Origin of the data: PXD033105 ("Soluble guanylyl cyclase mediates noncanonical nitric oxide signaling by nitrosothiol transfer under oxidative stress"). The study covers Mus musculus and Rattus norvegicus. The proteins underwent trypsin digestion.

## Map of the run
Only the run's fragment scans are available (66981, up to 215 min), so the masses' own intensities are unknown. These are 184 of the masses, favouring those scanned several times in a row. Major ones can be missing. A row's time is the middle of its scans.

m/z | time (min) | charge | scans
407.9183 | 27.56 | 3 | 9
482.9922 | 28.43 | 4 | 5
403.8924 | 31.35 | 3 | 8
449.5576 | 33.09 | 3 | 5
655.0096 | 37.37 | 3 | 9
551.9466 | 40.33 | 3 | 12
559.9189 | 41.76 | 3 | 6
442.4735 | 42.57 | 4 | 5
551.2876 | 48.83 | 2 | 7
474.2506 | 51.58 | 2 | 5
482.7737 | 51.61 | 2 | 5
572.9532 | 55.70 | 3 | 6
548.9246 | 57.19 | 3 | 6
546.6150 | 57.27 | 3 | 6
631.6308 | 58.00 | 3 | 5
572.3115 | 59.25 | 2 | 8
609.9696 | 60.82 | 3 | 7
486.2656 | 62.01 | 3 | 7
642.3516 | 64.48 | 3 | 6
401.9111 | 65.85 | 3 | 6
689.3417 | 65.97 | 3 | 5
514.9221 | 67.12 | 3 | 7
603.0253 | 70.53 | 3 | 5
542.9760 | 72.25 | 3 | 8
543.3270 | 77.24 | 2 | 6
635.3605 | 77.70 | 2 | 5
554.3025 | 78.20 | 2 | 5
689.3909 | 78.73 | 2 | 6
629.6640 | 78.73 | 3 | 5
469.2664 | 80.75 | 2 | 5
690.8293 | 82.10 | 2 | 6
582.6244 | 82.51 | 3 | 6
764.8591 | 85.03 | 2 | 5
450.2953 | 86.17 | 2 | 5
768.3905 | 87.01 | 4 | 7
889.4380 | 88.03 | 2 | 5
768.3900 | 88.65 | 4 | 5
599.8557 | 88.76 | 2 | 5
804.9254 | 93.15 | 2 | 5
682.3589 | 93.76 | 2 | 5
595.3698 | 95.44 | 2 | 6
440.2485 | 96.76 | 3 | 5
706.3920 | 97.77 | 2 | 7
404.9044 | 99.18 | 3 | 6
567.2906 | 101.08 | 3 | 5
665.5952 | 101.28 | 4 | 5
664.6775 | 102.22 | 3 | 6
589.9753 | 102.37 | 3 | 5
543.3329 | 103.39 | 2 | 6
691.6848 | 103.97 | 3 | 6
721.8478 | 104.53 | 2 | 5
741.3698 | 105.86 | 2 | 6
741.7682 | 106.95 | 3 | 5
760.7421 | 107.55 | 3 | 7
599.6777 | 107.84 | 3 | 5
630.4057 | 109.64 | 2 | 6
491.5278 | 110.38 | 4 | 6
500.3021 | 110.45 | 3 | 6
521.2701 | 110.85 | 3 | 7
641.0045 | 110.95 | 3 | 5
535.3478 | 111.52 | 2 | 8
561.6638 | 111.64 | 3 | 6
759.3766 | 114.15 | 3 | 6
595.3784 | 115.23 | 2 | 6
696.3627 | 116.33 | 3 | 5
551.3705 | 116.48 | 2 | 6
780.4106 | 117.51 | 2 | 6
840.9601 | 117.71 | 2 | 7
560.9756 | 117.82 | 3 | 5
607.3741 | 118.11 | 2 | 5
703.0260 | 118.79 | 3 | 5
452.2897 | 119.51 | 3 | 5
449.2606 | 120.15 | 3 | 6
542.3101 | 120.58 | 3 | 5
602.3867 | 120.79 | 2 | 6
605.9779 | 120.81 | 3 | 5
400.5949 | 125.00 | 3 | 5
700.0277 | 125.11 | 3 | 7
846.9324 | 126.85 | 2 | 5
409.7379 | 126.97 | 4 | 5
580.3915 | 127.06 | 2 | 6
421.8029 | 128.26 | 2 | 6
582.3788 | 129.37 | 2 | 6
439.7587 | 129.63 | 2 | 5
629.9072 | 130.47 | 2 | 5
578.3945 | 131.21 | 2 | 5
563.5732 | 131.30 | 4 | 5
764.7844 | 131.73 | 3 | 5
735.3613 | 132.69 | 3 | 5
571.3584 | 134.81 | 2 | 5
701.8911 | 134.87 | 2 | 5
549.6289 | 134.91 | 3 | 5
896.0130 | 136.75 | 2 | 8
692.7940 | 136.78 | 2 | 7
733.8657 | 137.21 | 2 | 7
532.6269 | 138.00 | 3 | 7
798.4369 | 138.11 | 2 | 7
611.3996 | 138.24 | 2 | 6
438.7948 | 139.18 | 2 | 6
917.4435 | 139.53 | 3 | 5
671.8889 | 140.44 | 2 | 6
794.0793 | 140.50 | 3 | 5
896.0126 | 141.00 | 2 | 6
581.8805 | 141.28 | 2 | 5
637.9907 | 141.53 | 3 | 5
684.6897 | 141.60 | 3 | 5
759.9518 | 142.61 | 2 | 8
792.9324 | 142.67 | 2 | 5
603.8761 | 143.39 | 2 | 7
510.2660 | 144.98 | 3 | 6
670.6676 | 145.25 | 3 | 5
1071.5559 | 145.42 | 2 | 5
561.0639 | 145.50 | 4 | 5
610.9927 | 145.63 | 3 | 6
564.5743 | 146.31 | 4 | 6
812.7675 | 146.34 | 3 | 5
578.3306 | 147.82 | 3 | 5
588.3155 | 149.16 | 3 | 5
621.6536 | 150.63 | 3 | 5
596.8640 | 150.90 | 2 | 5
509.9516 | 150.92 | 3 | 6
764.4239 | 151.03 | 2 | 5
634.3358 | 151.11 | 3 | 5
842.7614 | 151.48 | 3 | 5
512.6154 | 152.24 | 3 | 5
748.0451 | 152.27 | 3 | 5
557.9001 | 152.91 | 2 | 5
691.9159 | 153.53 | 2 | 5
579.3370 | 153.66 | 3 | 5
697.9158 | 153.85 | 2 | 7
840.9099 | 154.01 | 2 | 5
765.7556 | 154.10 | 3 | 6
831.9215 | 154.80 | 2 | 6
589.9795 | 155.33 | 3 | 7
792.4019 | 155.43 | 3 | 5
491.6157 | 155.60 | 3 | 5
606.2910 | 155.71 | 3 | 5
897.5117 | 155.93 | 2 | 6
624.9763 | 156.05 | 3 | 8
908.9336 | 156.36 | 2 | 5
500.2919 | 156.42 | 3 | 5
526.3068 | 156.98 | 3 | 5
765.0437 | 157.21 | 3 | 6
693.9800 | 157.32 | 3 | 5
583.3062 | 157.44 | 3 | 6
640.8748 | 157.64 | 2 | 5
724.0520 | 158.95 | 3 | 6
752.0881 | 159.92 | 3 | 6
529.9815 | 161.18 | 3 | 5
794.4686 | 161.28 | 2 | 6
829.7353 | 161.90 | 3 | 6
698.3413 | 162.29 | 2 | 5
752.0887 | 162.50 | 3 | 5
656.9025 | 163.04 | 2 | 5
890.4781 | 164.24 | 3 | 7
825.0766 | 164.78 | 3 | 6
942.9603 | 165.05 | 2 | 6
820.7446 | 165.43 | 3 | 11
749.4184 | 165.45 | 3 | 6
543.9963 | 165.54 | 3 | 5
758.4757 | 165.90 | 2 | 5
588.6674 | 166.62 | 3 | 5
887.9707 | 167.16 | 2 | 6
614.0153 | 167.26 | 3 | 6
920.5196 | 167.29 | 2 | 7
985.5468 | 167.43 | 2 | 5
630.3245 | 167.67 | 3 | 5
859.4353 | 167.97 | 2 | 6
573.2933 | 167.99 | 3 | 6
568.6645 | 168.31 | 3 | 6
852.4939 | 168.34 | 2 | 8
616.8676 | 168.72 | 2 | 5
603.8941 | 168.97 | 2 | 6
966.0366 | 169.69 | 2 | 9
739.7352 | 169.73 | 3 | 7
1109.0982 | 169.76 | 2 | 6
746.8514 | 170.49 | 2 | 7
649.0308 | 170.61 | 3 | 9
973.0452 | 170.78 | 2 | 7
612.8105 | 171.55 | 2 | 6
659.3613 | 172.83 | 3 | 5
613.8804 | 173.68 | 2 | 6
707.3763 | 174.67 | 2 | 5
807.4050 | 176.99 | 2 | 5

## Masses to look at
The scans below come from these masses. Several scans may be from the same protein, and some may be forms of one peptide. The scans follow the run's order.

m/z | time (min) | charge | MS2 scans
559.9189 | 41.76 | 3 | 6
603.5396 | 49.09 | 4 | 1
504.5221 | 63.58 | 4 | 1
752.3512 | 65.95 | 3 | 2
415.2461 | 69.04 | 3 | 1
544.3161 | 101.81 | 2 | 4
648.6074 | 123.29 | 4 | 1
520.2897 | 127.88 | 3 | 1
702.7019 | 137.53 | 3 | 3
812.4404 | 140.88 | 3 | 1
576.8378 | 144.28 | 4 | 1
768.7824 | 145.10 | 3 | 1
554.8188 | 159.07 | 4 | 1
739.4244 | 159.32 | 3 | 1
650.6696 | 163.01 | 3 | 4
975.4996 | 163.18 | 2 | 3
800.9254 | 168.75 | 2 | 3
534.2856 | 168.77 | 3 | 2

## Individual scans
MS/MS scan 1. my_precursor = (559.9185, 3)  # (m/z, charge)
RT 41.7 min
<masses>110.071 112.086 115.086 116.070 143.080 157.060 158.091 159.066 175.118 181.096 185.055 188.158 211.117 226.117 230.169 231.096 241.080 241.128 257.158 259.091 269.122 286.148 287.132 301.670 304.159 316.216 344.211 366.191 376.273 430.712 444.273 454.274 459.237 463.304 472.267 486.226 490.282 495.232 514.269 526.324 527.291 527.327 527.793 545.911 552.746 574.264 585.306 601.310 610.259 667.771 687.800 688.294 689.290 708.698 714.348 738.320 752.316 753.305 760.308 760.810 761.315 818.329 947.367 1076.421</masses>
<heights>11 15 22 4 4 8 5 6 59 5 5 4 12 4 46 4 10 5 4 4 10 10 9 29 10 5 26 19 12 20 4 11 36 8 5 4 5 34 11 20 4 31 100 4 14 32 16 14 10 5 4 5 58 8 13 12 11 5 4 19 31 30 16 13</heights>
Marked peaks: 175.118 y1 | 304.159 y2 | 301.670 y5(2+) | 366.191 y6(2+) | 430.712 y7(2+) | 495.232 y8(2+) | 552.746 y9(2+) | 610.259 y10(2+) | 667.771 y11(2+) | 344.211 b1 | 459.237 b2 | 574.264 b3 | 689.290 b4 | 818.329 b5 | 947.367 b6 | 1076.421 b7 | 687.800 b10(2+) | 752.316 b11(2+) | 158.091 y1-NH3 | 286.148 y2-H2O | 287.132 y2-NH3 | 514.269 y4-NH3 | 585.306 y5-NH3 | 714.348 y6-NH3 | 486.226 y8-H2O(2+) | 316.216 a1 | 115.086 int AA-CO | 143.080 int AA | 231.096 int EE-CO | 241.080 int EE-H2O | 259.091 int EE | 112.086 imm(R-NH3) | 230.169 cleaved tag
Match: [TMT6plex]-NDDDEEEAARER
Estimated confidence: 0.99
Close rivals: none

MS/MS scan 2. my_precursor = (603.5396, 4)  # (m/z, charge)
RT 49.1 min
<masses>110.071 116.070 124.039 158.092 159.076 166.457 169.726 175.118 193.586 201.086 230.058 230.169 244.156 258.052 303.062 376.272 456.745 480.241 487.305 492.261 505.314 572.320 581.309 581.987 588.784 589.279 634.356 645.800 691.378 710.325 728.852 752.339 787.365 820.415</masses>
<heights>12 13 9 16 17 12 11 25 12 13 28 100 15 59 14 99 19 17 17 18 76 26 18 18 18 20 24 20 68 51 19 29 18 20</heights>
Marked peaks: 376.272 y1 | 505.314 y2 | 634.356 y3 | 691.378 y4 | 820.415 y5 | 588.784 b8(2+) | 645.800 b9(2+) | 710.325 b10(2+) | 487.305 y2-H2O | 244.156 y2-H2O(2+) | 752.339 b11-NH3(2+) | 787.365 b12-H2O(2+) | 159.076 int SA | 201.086 int AE | 230.169 cleaved tag
Match: [TMT6plex]-RM[Oxidation]QNNSAENETAEGEEK[TMT6plex]
Estimated confidence: 0.99
Close rivals: none

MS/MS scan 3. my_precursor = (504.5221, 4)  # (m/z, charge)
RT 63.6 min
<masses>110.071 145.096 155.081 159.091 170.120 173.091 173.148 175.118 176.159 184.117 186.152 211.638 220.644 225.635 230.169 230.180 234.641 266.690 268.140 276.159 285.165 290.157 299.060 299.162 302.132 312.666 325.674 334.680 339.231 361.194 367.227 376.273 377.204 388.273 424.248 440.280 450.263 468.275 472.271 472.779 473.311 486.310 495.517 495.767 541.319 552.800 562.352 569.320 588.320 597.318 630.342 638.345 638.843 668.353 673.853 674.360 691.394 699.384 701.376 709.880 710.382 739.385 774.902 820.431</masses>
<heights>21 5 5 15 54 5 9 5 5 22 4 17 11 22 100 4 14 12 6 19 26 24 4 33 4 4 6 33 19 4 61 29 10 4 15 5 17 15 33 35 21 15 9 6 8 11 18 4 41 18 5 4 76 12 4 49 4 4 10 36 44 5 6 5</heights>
Marked peaks: 376.273 y1 | 562.352 y2 | 691.394 y3 | 820.431 y4 | 552.800 y6(2+) | 588.320 y7(2+) | 638.843 y8(2+) | 674.360 y9(2+) | 709.880 y10(2+) | 367.227 b1 | 184.117 b1(2+) | 468.275 b2 | 234.641 b2(2+) | 597.318 b3 | 299.162 b3(2+) | 668.353 b4 | 334.680 b4(2+) | 739.385 b5 | 450.263 b2-H2O | 225.635 b2-H2O(2+) | 290.157 b3-H2O(2+) | 325.674 b4-H2O(2+) | 361.194 b5-H2O(2+) | 339.231 a1 | 440.280 a2 | 569.320 a3 | 145.096 int AT-CO | 155.081 int AT-H2O | 173.091 int AT | 285.165 int QR | 302.132 int TEA | 110.071 imm(H) | 159.091 imm(W) | 230.169 cleaved tag | 710.382 y10(2+) iso1
Match: [TMT6plex]-HTEAATAQREEWK[TMT6plex]
Estimated confidence: 0.99
Close rivals: none

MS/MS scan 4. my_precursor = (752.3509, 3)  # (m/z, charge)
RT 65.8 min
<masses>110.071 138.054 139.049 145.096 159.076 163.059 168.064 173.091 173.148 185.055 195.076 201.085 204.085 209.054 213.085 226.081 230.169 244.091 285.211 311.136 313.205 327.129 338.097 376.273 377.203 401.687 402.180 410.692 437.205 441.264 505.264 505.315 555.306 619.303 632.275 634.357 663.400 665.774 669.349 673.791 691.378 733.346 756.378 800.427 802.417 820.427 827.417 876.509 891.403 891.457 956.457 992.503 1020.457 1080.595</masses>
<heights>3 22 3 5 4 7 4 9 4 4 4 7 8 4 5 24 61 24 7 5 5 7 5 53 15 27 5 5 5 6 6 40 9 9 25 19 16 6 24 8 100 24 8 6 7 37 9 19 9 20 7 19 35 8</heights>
Relative to scan 2, the neutral mass is about 156.10 Da lighter. Recurring here: that scan's y1, y2, y3, y4 and y5.
Marked peaks: 376.273 y1 | 505.315 y2 | 634.357 y3 | 691.378 y4 | 820.427 y5 | 891.457 y6 | 992.503 y7 | 377.203 b1 | 505.264 b2 | 619.303 b3 | 733.346 b4 | 1020.457 b7 | 802.417 y5-H2O | 441.264 b2-CH4SO | 555.306 b3-CH4SO | 669.349 b4-CH4SO | 756.378 b5-CH4SO | 827.417 b6-CH4SO | 956.457 b7-CH4SO | 145.096 int TA-CO | 159.076 int SA | 173.091 int TA | 201.085 int AE | 226.081 int EN-H2O | 244.091 int EN | 230.169 cleaved tag
Match: [TMT6plex]-M[Oxidation]QNNSAENETAEGEEK[TMT6plex]
Estimated confidence: 0.99
Close rivals: none

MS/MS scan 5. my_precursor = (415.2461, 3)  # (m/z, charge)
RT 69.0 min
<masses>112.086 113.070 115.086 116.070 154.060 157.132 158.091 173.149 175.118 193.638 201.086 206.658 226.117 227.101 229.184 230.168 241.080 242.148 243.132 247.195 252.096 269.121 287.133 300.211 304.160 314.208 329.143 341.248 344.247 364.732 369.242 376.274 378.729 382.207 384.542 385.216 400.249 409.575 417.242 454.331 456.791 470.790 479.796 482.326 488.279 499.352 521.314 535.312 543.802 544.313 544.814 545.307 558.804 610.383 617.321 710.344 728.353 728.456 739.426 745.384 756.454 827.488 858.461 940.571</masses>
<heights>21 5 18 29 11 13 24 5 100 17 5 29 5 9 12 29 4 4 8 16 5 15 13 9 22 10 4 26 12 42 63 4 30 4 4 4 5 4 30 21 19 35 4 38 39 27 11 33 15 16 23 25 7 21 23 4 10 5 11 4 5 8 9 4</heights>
Marked peaks: 175.118 y1 | 304.160 y2 | 417.242 y3 | 488.279 y4 | 617.321 y5 | 745.384 y6 | 858.461 y7 | 193.638 b1(2+) | 499.352 b2 | 314.208 b3(2+) | 756.454 b4 | 378.729 b4(2+) | 827.488 b5 | 940.571 b6 | 470.790 b6(2+) | 535.312 b7(2+) | 158.091 y1-NH3 | 287.133 y2-NH3 | 728.353 y6-NH3 | 482.326 b2-NH3 | 610.383 b3-NH3 | 739.426 b4-NH3 | 728.456 a4 | 409.575 prec-NH3(3+) | 201.086 int EA | 242.148 int LQ | 243.132 int LE | 329.143 int QEA | 112.086 imm(R-NH3) | 230.168 cleaved tag
Match: [TMT6plex]-RLQEALER
Estimated confidence: 0.99
Close rivals: none

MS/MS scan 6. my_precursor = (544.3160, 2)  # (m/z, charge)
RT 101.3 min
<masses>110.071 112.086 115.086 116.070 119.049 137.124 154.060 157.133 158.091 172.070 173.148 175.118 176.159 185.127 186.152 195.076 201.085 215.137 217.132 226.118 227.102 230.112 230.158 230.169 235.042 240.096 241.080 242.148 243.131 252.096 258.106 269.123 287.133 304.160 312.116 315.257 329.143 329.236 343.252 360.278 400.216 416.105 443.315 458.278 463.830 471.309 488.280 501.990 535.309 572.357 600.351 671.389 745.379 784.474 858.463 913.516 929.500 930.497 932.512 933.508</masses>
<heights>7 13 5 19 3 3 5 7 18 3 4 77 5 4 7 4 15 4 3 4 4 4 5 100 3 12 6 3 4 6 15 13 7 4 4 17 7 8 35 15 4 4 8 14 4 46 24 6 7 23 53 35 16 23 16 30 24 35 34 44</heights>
Against scan 5, the neutral mass is about 156.10 Da lighter. Shared peaks include scan 5's y1, y2, y4 and y6. Moved by the same mass: scan 5's b2 to 343.252 (b1 here), b4 to 600.351 (b3 here), b5 to 671.389 (b4 here), b6 to 784.474 (b5 here).
Marked peaks: 175.118 y1 | 304.160 y2 | 488.280 y4 | 745.379 y6 | 343.252 b1 | 471.309 b2 | 600.351 b3 | 671.389 b4 | 784.474 b5 | 913.516 b6 | 158.091 y1-NH3 | 287.133 y2-NH3 | 400.216 y3-NH3 | 315.257 a1 | 443.315 a2 | 572.357 a3 | 535.309 prec-H2O(2+) | 157.133 int AL-CO | 185.127 int AL | 201.085 int EA | 215.137 int LE-CO | 230.112 int QE-CO | 240.096 int QE-H2O | 243.131 int LE | 258.106 int QE | 329.143 int QEA | 112.086 imm(R-NH3) | 230.169 cleaved tag
Match: [TMT6plex]-LQEALER
Estimated confidence: 0.98
Close rivals: none

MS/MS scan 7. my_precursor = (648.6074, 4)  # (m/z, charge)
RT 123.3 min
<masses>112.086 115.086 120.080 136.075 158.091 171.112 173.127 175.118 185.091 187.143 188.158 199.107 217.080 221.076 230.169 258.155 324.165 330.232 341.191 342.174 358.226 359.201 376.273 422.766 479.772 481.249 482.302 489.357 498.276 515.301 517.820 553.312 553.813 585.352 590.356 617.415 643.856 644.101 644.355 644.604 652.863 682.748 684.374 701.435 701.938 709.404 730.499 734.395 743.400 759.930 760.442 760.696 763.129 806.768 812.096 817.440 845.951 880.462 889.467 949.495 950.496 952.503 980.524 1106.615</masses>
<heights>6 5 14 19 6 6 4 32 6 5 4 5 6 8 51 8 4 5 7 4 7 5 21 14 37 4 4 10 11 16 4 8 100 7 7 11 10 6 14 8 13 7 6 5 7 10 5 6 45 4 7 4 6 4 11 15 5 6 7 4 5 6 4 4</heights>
Marked peaks: 175.118 y1 | 515.301 y4 | 258.155 y4(2+) | 479.772 y9(2+) | 644.355 y12(2+) | 743.400 y14(2+) | 358.226 b1 | 422.766 b3(2+) | 1106.615 b5 | 553.813 b5(2+) | 652.863 b7(2+) | 709.404 b8(2+) | 759.930 b9(2+) | 817.440 b10(2+) | 845.951 b11(2+) | 889.467 b12(2+) | 158.091 y1-NH3 | 498.276 y4-NH3 | 684.374 y6-NH3 | 734.395 y14-H2O(2+) | 643.856 b7-H2O(2+) | 880.462 b12-H2O(2+) | 980.524 b14-H2O(2+) | 330.232 a1 | 644.101 prec-H2O(4+) | 171.112 int PT-CO | 185.091 int PS | 199.107 int PT | 217.080 int TD | 341.191 int PSR | 112.086 imm(R-NH3) | 120.080 imm(F) | 230.169 cleaved tag
Match: [TMT6plex]-QK[TMT6plex]EFDPTITDGSLSVPSRR
Estimated confidence: 0.99
Close rivals: none

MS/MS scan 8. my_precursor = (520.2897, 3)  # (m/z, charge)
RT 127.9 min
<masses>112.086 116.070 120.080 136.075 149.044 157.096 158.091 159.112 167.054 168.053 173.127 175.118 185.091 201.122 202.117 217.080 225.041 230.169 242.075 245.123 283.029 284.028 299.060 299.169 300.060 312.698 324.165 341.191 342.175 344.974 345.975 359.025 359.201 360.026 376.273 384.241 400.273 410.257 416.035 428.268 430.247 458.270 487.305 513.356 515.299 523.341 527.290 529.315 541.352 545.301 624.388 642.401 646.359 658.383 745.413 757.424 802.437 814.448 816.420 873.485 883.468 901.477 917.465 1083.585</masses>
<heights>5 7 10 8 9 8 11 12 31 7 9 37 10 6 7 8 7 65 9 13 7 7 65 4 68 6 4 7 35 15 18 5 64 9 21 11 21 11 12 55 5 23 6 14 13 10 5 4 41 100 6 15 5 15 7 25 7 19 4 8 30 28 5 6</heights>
Marked peaks: 175.118 y1 | 359.201 y3 | 458.270 y4 | 545.301 y5 | 658.383 y6 | 745.413 y7 | 802.437 y8 | 917.465 y9 | 428.268 b2 | 541.352 b3 | 642.401 b4 | 757.424 b5 | 814.448 b6 | 901.477 b7 | 158.091 y1-NH3 | 245.123 y2-NH3 | 341.191 y3-H2O | 342.175 y3-NH3 | 527.290 y5-H2O | 410.257 b2-H2O | 523.341 b3-H2O | 624.388 b4-H2O | 883.468 b7-H2O | 1083.585 b9-H2O | 400.273 a2 | 513.356 a3 | 873.485 a7 | 157.096 int PS-CO | 173.127 int SL-CO | 185.091 int PS | 201.122 int SL | 217.080 int TD | 112.086 imm(R-NH3) | 230.169 cleaved tag
Match: [TMT6plex]-PTITDGSLSVPSR
Estimated confidence: 0.99
Close rivals: none

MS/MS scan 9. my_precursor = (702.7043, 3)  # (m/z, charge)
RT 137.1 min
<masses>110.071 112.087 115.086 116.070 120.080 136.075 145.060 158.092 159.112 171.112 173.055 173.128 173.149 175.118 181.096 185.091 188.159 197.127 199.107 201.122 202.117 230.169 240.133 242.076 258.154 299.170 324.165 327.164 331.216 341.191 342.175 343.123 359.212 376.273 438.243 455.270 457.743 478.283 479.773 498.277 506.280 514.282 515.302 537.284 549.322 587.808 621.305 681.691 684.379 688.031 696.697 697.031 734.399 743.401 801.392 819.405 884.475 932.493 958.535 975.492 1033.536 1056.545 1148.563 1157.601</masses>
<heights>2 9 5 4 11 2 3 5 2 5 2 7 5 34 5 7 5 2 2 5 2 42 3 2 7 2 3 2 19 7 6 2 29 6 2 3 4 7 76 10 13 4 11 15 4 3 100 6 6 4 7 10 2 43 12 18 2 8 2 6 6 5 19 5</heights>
Compared with scan 7, the neutral mass is about 485.31 Da lighter. Shared peaks include that scan's y1, y4, y4(2+), y9(2+) and y14(2+). Moved by the same mass: that scan's b5 to 621.305 (b3 here).
Marked peaks: 175.118 y1 | 331.216 y2 | 515.302 y4 | 258.154 y4(2+) | 958.535 y9 | 479.773 y9(2+) | 537.284 y10(2+) | 587.808 y11(2+) | 743.401 y14(2+) | 359.212 b1 | 506.280 b2 | 621.305 b3 | 819.405 b5 | 932.493 b6 | 1033.536 b7 | 1148.563 b8 | 158.092 y1-NH3 | 498.277 y4-NH3 | 684.379 y6-NH3 | 1056.545 y10-NH3 | 734.399 y14-H2O(2+) | 801.392 b5-H2O | 478.283 a2 | 696.697 prec-H2O(3+) | 697.031 prec-NH3(3+) | 145.060 int GS | 171.112 int PT-CO | 173.055 int DG | 173.128 int SL-CO | 181.096 int PT-H2O | 185.091 int PS | 197.127 int VP | 199.107 int PT | 201.122 int SL | 341.191 int PSR | 112.087 imm(R-NH3) | 120.080 imm(F) | 230.169 cleaved tag
Match: [TMT6plex]-EFDPTITDGSLSVPSRR
Estimated confidence: 0.99
Close rivals: none

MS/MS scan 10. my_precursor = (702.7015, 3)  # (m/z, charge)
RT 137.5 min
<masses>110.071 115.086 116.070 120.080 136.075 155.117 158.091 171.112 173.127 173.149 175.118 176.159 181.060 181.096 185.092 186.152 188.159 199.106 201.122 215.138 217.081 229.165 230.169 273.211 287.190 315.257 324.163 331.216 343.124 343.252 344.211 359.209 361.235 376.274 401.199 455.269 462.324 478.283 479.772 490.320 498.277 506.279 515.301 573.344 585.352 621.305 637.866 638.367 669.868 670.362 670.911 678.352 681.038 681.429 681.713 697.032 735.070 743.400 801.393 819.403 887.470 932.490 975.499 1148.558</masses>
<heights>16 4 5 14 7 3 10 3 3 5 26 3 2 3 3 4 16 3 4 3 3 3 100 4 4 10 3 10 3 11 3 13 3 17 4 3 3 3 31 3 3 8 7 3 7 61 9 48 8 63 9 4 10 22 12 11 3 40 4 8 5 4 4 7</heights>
Same precursor as scan 9 and at about the same time. Recurring here: scan 9's b5, b6, b8, y1, y2, y4, y9(2+) and y14(2+).
Marked peaks: 175.118 y1 | 331.216 y2 | 515.301 y4 | 479.772 y9(2+) | 743.400 y14(2+) | 359.209 b1 | 506.279 b2 | 621.305 b3 | 819.403 b5 | 932.490 b6 | 1148.558 b8 | 158.091 y1-NH3 | 498.277 y4-NH3 | 801.393 b5-H2O | 478.283 a2 | 697.032 prec-NH3(3+) | 120.080 imm(F) | 230.169 cleaved tag
Match: [TMT6plex]-EFDPTITDGSLSVPSRR
Estimated confidence: 0.99
Close rivals: none

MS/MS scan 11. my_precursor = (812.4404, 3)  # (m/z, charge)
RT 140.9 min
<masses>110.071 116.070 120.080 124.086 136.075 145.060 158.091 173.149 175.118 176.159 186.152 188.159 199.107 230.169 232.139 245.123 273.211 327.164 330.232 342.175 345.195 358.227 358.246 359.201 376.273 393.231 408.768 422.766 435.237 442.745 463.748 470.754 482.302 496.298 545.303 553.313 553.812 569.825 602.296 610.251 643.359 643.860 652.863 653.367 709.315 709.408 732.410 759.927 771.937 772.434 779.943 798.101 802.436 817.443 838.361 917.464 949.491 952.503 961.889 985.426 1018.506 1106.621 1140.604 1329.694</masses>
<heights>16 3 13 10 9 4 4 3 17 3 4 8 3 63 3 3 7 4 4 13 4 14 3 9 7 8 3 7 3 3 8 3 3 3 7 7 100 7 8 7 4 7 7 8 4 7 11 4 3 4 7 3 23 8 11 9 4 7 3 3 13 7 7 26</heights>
Against scan 7, this peptide measures about 156.10 Da lighter. The peaks in common include scan 7's b3(2+), b5, b5(2+), b7(2+), b8(2+), b9(2+), b10(2+) and y1. Moved by the same mass: that scan's y4 to 359.201 (y3 here).
Marked peaks: 175.118 y1 | 359.201 y3 | 545.303 y5 | 802.436 y8 | 917.464 y9 | 1018.506 y10 | 1329.694 y13 | 358.227 b1 | 358.246 b2(2+) | 422.766 b3(2+) | 496.298 b4(2+) | 1106.621 b5 | 553.812 b5(2+) | 652.863 b7(2+) | 709.408 b8(2+) | 759.927 b9(2+) | 817.443 b10(2+) | 158.091 y1-NH3 | 245.123 y2-NH3 | 342.175 y3-NH3 | 643.860 b7-H2O(2+) | 330.232 a1 | 145.060 int GS | 199.107 int PT | 120.080 imm(F) | 230.169 cleaved tag | 653.367 b7(2+) iso1
Match: [TMT6plex]-QK[TMT6plex]EFDPTITDGSLSVPSR
Estimated confidence: 0.99
Close rivals: none

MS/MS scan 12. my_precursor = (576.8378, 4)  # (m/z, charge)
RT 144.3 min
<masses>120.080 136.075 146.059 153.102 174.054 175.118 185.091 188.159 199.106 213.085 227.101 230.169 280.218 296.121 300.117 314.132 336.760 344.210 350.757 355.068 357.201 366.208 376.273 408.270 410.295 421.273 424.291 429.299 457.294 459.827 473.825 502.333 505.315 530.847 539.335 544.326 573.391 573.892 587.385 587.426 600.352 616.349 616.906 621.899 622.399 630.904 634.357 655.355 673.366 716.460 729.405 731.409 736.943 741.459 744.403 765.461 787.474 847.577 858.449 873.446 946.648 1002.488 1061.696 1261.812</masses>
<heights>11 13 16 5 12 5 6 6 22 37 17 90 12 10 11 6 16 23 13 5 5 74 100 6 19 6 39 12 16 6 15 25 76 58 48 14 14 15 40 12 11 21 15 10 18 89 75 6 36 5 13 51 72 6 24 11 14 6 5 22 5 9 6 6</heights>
Marked peaks: 376.273 y1 | 505.315 y2 | 634.357 y3 | 731.409 y4 | 366.208 y4(2+) | 587.426 b1 | 350.757 b2(2+) | 847.577 b3 | 424.291 b3(2+) | 946.648 b4 | 473.825 b4(2+) | 502.333 b5(2+) | 530.847 b6(2+) | 587.385 b7(2+) | 630.904 b8(2+) | 736.943 b10(2+) | 616.349 y3-H2O | 357.201 y4-H2O(2+) | 621.899 b8-H2O(2+) | 185.091 int SP | 199.106 int TP | 213.085 int PD | 227.101 int PE | 296.121 int PDT-H2O | 300.117 int SPD | 314.132 int PDT | 120.080 imm(F) | 230.169 cleaved tag
Match: [TMT6plex]-K[TMT6plex]IFVGGLSPDTPEEK[TMT6plex]
Estimated confidence: 0.99
Close rivals: none

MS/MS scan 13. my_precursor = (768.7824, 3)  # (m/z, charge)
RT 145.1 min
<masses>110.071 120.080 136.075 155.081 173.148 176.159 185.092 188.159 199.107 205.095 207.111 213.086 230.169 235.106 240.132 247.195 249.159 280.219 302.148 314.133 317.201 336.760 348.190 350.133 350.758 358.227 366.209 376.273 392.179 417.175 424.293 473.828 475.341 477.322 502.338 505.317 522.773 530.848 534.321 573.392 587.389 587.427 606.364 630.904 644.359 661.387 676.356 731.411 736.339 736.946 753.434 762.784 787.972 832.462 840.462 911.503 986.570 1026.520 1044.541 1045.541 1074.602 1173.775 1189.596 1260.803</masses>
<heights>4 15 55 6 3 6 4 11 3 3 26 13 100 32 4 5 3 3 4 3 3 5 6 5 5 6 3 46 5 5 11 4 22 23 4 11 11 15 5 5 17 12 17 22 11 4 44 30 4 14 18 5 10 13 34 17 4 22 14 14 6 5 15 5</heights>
Same neutral mass as scan 12, at another charge. The peaks in common include scan 12's b6(2+), b7(2+), b8(2+), b10(2+), y1, y2, y4 and y4(2+).
Marked peaks: 376.273 y1 | 505.317 y2 | 731.411 y4 | 366.209 y4(2+) | 832.462 y5 | 1044.541 y7 | 522.773 y7(2+) | 587.427 b1 | 350.758 b2(2+) | 424.293 b3(2+) | 473.828 b4(2+) | 502.338 b5(2+) | 530.848 b6(2+) | 1173.775 b7 | 587.389 b7(2+) | 1260.803 b8 | 630.904 b8(2+) | 736.946 b10(2+) | 1026.520 y7-H2O | 762.784 prec-H2O(3+) | 314.133 int PDT | 120.080 imm(F) | 230.169 cleaved tag | 1045.541 y7 iso1
Match: [TMT6plex]-K[TMT6plex]IFVGGLSPDTPEEK[TMT6plex]
Estimated confidence: 0.99
Close rivals: none

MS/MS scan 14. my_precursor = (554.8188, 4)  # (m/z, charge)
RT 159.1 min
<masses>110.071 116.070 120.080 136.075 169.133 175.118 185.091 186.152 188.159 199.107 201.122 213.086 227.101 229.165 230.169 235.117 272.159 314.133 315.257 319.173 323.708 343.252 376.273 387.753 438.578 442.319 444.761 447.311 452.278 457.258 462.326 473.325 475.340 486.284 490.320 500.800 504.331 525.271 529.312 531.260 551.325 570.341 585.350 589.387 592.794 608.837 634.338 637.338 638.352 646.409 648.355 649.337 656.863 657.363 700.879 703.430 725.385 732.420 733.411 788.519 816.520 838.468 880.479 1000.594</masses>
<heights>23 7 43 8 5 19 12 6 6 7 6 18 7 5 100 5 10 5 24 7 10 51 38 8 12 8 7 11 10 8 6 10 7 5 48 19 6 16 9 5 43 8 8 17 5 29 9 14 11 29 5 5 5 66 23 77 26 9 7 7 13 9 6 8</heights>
Marked peaks: 175.118 y1 | 387.753 y4(2+) | 452.278 y5(2+) | 500.800 y6(2+) | 551.325 y7(2+) | 608.837 y8(2+) | 657.363 y9(2+) | 438.578 y9(3+) | 700.879 y10(2+) | 343.252 b1 | 490.320 b2 | 589.387 b3 | 646.409 b4 | 703.430 b5 | 816.520 b6 | 1000.594 b8 | 648.355 y9-H2O(2+) | 315.257 a1 | 462.326 a2 | 788.519 a6 | 185.091 int SP | 199.107 int TP | 201.122 int LS | 213.086 int PD | 227.101 int PE | 314.133 int PDT | 120.080 imm(F) | 230.169 cleaved tag
Match: [TMT6plex]-IFVGGLSPDTPEEK[TMT6plex]IR
Estimated confidence: 0.99
Close rivals: none

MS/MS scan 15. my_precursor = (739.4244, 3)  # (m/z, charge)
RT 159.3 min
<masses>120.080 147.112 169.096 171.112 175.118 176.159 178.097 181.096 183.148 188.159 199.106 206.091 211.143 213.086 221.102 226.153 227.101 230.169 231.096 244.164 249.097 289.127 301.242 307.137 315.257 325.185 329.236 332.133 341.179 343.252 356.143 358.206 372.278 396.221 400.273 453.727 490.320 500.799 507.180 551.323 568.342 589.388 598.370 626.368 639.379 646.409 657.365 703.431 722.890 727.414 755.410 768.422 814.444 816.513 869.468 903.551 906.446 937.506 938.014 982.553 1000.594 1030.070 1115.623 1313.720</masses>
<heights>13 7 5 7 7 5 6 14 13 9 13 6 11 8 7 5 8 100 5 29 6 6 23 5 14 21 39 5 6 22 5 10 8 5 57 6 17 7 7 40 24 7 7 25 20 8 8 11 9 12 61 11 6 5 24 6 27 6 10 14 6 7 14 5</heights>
The same neutral mass as scan 14, in a different charge state and at about the same time. The peaks in common include that scan's b4, b5, b6, b8, y1, y6(2+), y7(2+) and y9(2+).
Marked peaks: 175.118 y1 | 500.799 y6(2+) | 551.323 y7(2+) | 657.365 y9(2+) | 814.444 y13(2+) | 937.506 y15(2+) | 343.252 b1 | 490.320 b2 | 589.388 b3 | 646.409 b4 | 703.431 b5 | 816.513 b6 | 903.551 b7 | 1000.594 b8 | 1115.623 b9 | 1313.720 b11 | 315.257 a1 | 356.143 int PEE | 120.080 imm(F) | 230.169 cleaved tag | 938.014 y15(2+) iso1
Match: [TMT6plex]-IFVGGLSPDTPEEK[TMT6plex]IR
Estimated confidence: 0.99
Close rivals: none

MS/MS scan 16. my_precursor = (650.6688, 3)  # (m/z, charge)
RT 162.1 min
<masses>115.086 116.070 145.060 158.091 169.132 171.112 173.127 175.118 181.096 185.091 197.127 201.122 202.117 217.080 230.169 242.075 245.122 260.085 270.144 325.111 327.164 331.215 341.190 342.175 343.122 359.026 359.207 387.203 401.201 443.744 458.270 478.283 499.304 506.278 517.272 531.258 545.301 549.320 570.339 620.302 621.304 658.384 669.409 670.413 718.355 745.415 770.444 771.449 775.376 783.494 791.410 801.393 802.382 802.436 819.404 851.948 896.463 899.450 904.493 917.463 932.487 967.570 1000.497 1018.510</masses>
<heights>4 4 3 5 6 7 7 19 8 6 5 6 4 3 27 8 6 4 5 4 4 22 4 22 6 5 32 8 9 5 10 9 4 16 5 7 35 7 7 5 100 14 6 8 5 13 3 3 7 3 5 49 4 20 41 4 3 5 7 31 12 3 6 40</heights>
Against scan 10, the neutral mass is about 156.10 Da lighter. The peaks in common include scan 10's b1, b2, b3, b5, b6 and y1.
Marked peaks: 175.118 y1 | 458.270 y4 | 545.301 y5 | 658.384 y6 | 745.415 y7 | 802.436 y8 | 917.463 y9 | 1018.510 y10 | 359.207 b1 | 506.278 b2 | 621.304 b3 | 718.355 b4 | 819.404 b5 | 932.487 b6 | 158.091 y1-NH3 | 245.122 y2-NH3 | 341.190 y3-H2O | 342.175 y3-NH3 | 899.450 y9-H2O | 1000.497 y10-H2O | 801.393 b5-H2O | 331.215 a1 | 478.283 a2 | 791.410 a5 | 904.493 a6 | 145.060 int GS | 169.132 int VP-CO | 173.127 int SL-CO | 185.091 int PS | 197.127 int VP | 201.122 int SL | 217.080 int TD | 242.075 int DGS-H2O | 260.085 int DGS | 230.169 cleaved tag
Match: [TMT6plex]-EFDPTITDGSLSVPSR
Estimated confidence: 0.99
Close rivals: none

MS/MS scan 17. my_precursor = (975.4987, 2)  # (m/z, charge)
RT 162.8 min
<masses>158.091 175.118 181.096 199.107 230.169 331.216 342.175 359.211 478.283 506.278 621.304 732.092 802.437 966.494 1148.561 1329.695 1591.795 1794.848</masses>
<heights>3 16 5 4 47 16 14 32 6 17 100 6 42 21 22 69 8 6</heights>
Same neutral mass as scan 16, at another charge. The peaks in common include that scan's b1, b2, b3, y1 and y8.
Marked peaks: 175.118 y1 | 802.437 y8 | 1329.695 y13 | 359.211 b1 | 506.278 b2 | 621.304 b3 | 1148.561 b8 | 1591.795 b13 | 158.091 y1-NH3 | 342.175 y3-NH3 | 331.216 a1 | 478.283 a2 | 966.494 prec-H2O(2+) | 181.096 int PT-H2O | 199.107 int PT | 230.169 cleaved tag
Match: [TMT6plex]-EFDPTITDGSLSVPSR
Estimated confidence: 0.90
Close rivals: none

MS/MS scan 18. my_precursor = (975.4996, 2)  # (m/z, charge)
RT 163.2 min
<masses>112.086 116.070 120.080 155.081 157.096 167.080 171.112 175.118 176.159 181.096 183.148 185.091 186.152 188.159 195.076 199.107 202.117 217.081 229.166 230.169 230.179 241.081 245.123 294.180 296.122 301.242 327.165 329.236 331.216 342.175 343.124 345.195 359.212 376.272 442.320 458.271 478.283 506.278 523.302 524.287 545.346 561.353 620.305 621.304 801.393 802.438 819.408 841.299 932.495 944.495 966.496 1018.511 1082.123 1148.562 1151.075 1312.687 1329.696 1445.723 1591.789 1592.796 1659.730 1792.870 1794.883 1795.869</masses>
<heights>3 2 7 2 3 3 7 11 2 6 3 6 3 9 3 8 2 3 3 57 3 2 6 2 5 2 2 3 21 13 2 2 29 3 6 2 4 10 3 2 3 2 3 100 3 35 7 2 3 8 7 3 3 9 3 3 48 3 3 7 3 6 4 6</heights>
Same neutral mass as scan 16, in a different charge state. Recurring here: that scan's b2, b3, b5, b6, y1, y4, y8 and y10.
Marked peaks: 175.118 y1 | 458.271 y4 | 802.438 y8 | 1018.511 y10 | 1329.696 y13 | 359.212 b1 | 506.278 b2 | 621.304 b3 | 819.408 b5 | 932.495 b6 | 1148.562 b8 | 1591.789 b13 | 245.123 y2-NH3 | 342.175 y3-NH3 | 801.393 b5-H2O | 331.216 a1 | 478.283 a2 | 966.496 prec-H2O(2+) | 157.096 int PS-CO | 167.080 int PS-H2O | 171.112 int PT-CO | 181.096 int PT-H2O | 185.091 int PS | 199.107 int PT | 217.081 int TD | 112.086 imm(R-NH3) | 120.080 imm(F) | 230.169 cleaved tag
Match: [TMT6plex]-EFDPTITDGSLSVPSR
Estimated confidence: 0.99
Close rivals: none

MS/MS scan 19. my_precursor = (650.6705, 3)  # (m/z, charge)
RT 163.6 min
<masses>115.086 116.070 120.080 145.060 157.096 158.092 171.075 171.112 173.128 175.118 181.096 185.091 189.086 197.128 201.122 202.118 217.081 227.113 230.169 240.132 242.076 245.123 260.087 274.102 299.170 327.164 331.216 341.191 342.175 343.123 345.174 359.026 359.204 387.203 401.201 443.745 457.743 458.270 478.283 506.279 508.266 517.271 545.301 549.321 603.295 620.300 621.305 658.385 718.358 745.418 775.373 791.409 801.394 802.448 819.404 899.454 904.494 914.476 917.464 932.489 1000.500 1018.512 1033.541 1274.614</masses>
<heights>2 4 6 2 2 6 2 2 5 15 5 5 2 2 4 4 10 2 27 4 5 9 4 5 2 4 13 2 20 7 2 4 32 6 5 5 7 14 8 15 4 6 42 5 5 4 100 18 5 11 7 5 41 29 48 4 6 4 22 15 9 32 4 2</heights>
The same neutral mass as scan 18, at another charge and at about the same time. Recurring here: scan 18's b2, b3, b5, b6, y1, y4 and y10.
Marked peaks: 175.118 y1 | 359.204 y3 | 458.270 y4 | 545.301 y5 | 658.385 y6 | 745.418 y7 | 917.464 y9 | 1018.512 y10 | 506.279 b2 | 621.305 b3 | 718.358 b4 | 819.404 b5 | 932.489 b6 | 1033.541 b7 | 158.092 y1-NH3 | 245.123 y2-NH3 | 341.191 y3-H2O | 342.175 y3-NH3 | 899.454 y9-H2O | 1000.500 y10-H2O | 603.295 b3-H2O | 801.394 b5-H2O | 914.476 b6-H2O | 1274.614 b10-H2O | 331.216 a1 | 478.283 a2 | 791.409 a5 | 904.494 a6 | 145.060 int GS | 157.096 int PS-CO | 173.128 int SL-CO | 185.091 int PS | 189.086 int TD-CO | 197.128 int VP | 201.122 int SL | 217.081 int TD | 242.076 int DGS-H2O | 260.087 int DGS | 274.102 int TDG | 345.174 int GSLS | 120.080 imm(F) | 230.169 cleaved tag
Match: [TMT6plex]-EFDPTITDGSLSVPSR
Estimated confidence: 0.99
Close rivals: none

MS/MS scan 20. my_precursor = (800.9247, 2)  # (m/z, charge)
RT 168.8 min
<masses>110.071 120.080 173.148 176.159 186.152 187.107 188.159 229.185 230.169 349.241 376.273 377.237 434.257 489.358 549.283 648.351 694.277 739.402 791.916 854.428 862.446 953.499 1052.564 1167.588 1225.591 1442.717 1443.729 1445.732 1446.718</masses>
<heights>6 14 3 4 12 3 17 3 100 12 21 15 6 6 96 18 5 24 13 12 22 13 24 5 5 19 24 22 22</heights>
Marked peaks: 376.273 y1 | 489.358 y2 | 739.402 y4 | 854.428 y5 | 953.499 y6 | 1052.564 y7 | 1167.588 y8 | 377.237 b1 | 434.257 b2 | 549.283 b3 | 648.351 b4 | 862.446 b6 | 349.241 a1 | 791.916 prec-H2O(2+) | 120.080 imm(F) | 230.169 cleaved tag
Match: [TMT6plex]-FGDVVDC[Methylthio]TLK[TMT6plex]
Estimated confidence: 0.99
Close rivals: none

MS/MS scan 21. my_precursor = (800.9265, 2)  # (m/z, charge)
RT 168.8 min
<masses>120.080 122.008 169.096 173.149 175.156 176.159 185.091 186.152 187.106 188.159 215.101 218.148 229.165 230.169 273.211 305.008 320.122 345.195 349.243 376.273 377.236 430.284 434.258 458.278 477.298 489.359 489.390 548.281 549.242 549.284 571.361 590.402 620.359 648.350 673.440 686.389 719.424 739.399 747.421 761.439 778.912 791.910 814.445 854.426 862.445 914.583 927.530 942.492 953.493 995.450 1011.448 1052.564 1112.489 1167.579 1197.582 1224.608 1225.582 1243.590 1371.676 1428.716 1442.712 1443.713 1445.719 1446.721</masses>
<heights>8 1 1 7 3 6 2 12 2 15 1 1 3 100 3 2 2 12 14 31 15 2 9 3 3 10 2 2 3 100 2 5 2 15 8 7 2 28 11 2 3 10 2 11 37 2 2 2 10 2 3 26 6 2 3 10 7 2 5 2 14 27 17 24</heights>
Same precursor as scan 20 and at about the same time. Recurring here: scan 20's b6, y1, y2, y4, y5, y6, y7 and y8.
Marked peaks: 376.273 y1 | 489.359 y2 | 590.402 y3 | 739.399 y4 | 854.426 y5 | 953.493 y6 | 1052.564 y7 | 1167.579 y8 | 1224.608 y9 | 377.236 b1 | 434.258 b2 | 549.284 b3 | 648.350 b4 | 747.421 b5 | 862.445 b6 | 1011.448 b7 | 1112.489 b8 | 1225.582 b9 | 349.243 a1 | 620.359 a4 | 719.424 a5 | 1197.582 a9 | 791.910 prec-H2O(2+) | 187.106 int DV-CO | 215.101 int DV | 120.080 imm(F) | 230.169 cleaved tag
Match: [TMT6plex]-FGDVVDC[Methylthio]TLK[TMT6plex]
Estimated confidence: 0.99
Close rivals: none

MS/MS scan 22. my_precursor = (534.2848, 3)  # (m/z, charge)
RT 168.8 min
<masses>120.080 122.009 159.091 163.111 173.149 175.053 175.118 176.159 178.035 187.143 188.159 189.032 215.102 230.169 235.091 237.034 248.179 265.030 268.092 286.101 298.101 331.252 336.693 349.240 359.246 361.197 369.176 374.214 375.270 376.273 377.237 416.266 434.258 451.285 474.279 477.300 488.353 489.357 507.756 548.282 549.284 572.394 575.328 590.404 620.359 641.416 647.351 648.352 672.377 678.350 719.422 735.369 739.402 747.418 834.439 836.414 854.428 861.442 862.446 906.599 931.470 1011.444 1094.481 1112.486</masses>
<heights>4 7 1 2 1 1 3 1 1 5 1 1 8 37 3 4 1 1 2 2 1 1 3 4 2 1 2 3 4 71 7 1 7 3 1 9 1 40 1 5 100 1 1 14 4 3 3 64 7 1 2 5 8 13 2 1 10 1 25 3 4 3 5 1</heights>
Same neutral mass as scan 20, in a different charge state and at about the same time. The peaks in common include that scan's b2, b3, b4, b6, y1, y2, y4 and y5.
Marked peaks: 376.273 y1 | 489.357 y2 | 590.404 y3 | 739.402 y4 | 854.428 y5 | 377.237 b1 | 434.258 b2 | 549.284 b3 | 648.352 b4 | 747.418 b5 | 862.446 b6 | 1011.444 b7 | 1112.486 b8 | 359.246 y1-NH3 | 572.394 y3-H2O | 361.197 y4-H2O(2+) | 836.414 y5-H2O | 1094.481 b8-H2O | 349.240 a1 | 620.359 a4 | 719.422 a5 | 215.102 int DV | 237.034 int DC[Methylthio]-CO | 265.030 int DC[Methylthio] | 120.080 imm(F) | 230.169 cleaved tag
Match: [TMT6plex]-FGDVVDC[Methylthio]TLK[TMT6plex]
Estimated confidence: 0.99
Close rivals: none

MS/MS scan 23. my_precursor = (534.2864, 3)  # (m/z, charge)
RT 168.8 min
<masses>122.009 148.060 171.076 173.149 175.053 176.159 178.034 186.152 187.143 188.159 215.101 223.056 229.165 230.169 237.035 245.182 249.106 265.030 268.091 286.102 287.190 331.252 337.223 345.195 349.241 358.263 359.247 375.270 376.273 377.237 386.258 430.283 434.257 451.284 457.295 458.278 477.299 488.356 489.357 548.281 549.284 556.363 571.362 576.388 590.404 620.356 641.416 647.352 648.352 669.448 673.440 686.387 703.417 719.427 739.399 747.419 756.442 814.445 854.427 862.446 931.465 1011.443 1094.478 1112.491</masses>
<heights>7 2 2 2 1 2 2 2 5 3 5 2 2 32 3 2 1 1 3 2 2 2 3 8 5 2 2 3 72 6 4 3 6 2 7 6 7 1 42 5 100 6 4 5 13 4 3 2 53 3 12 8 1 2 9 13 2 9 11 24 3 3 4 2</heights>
Same neutral mass as scan 21, at another charge and at about the same time. Shared peaks include scan 21's b6, b7, b8, y1, y2, y3, y4 and y5.
Marked peaks: 376.273 y1 | 489.357 y2 | 245.182 y2(2+) | 590.404 y3 | 739.399 y4 | 854.427 y5 | 377.237 b1 | 434.257 b2 | 549.284 b3 | 648.352 b4 | 747.419 b5 | 862.446 b6 | 1011.443 b7 | 1112.491 b8 | 358.263 y1-H2O | 359.247 y1-NH3 | 287.190 y3-NH3(2+) | 1094.478 b8-H2O | 349.241 a1 | 620.356 a4 | 719.427 a5 | 215.101 int DV | 237.035 int DC[Methylthio]-CO | 265.030 int DC[Methylthio] | 230.169 cleaved tag
Match: [TMT6plex]-FGDVVDC[Methylthio]TLK[TMT6plex]
Estimated confidence: 0.99
Close rivals: none

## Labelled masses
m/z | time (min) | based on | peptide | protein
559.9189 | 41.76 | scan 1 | [TMT6plex]-NDDDEEEAARER | Cald1
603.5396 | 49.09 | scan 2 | [TMT6plex]-RM[Oxidation]QNNSAENETAEGEEK[TMT6plex] | Cald1
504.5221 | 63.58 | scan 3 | [TMT6plex]-HTEAATAQREEWK[TMT6plex] | Hnrnpd
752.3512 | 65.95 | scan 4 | [TMT6plex]-M[Oxidation]QNNSAENETAEGEEK[TMT6plex] | Cald1
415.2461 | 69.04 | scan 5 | [TMT6plex]-RLQEALER | Cald1
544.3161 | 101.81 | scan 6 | [TMT6plex]-LQEALER | Cald1
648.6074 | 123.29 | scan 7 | [TMT6plex]-QK[TMT6plex]EFDPTITDGSLSVPSRR | Cald1
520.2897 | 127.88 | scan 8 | [TMT6plex]-PTITDGSLSVPSR | Cald1
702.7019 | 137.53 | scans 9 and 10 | [TMT6plex]-EFDPTITDGSLSVPSRR | Cald1
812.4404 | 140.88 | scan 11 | [TMT6plex]-QK[TMT6plex]EFDPTITDGSLSVPSR | Cald1
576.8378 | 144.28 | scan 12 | [TMT6plex]-K[TMT6plex]IFVGGLSPDTPEEK[TMT6plex] | Hnrnpd
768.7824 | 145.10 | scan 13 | [TMT6plex]-K[TMT6plex]IFVGGLSPDTPEEK[TMT6plex] | Hnrnpd
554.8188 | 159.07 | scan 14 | [TMT6plex]-IFVGGLSPDTPEEK[TMT6plex]IR | Hnrnpd
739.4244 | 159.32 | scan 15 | [TMT6plex]-IFVGGLSPDTPEEK[TMT6plex]IR | Hnrnpd
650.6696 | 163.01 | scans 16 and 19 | [TMT6plex]-EFDPTITDGSLSVPSR | Cald1
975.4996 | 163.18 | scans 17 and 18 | [TMT6plex]-EFDPTITDGSLSVPSR | Cald1
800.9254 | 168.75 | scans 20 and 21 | [TMT6plex]-FGDVVDC[Methylthio]TLK[TMT6plex] | Hnrnpd
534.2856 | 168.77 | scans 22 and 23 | [TMT6plex]-FGDVVDC[Methylthio]TLK[TMT6plex] | Hnrnpd

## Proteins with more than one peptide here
- Scans 1, 2, 4, 5, 6, 7, 8, 9, 10, 11, 16, 17, 18 and 19: 10 peptides of Non-muscle caldesmon (Cald1, Q62736, Rattus norvegicus). These scans cover residues 24-35 and 104-146 of its 531 residues.
- Scans 3, 12, 13, 14, 15, 20, 21, 22 and 23: 4 peptides of Heterogeneous nuclear ribonucleoprotein D0 (Hnrnpd, Q9JJ54, Rattus norvegicus). These scans cover residues 84-96, 118-127 and 181-197 of its 353 residues.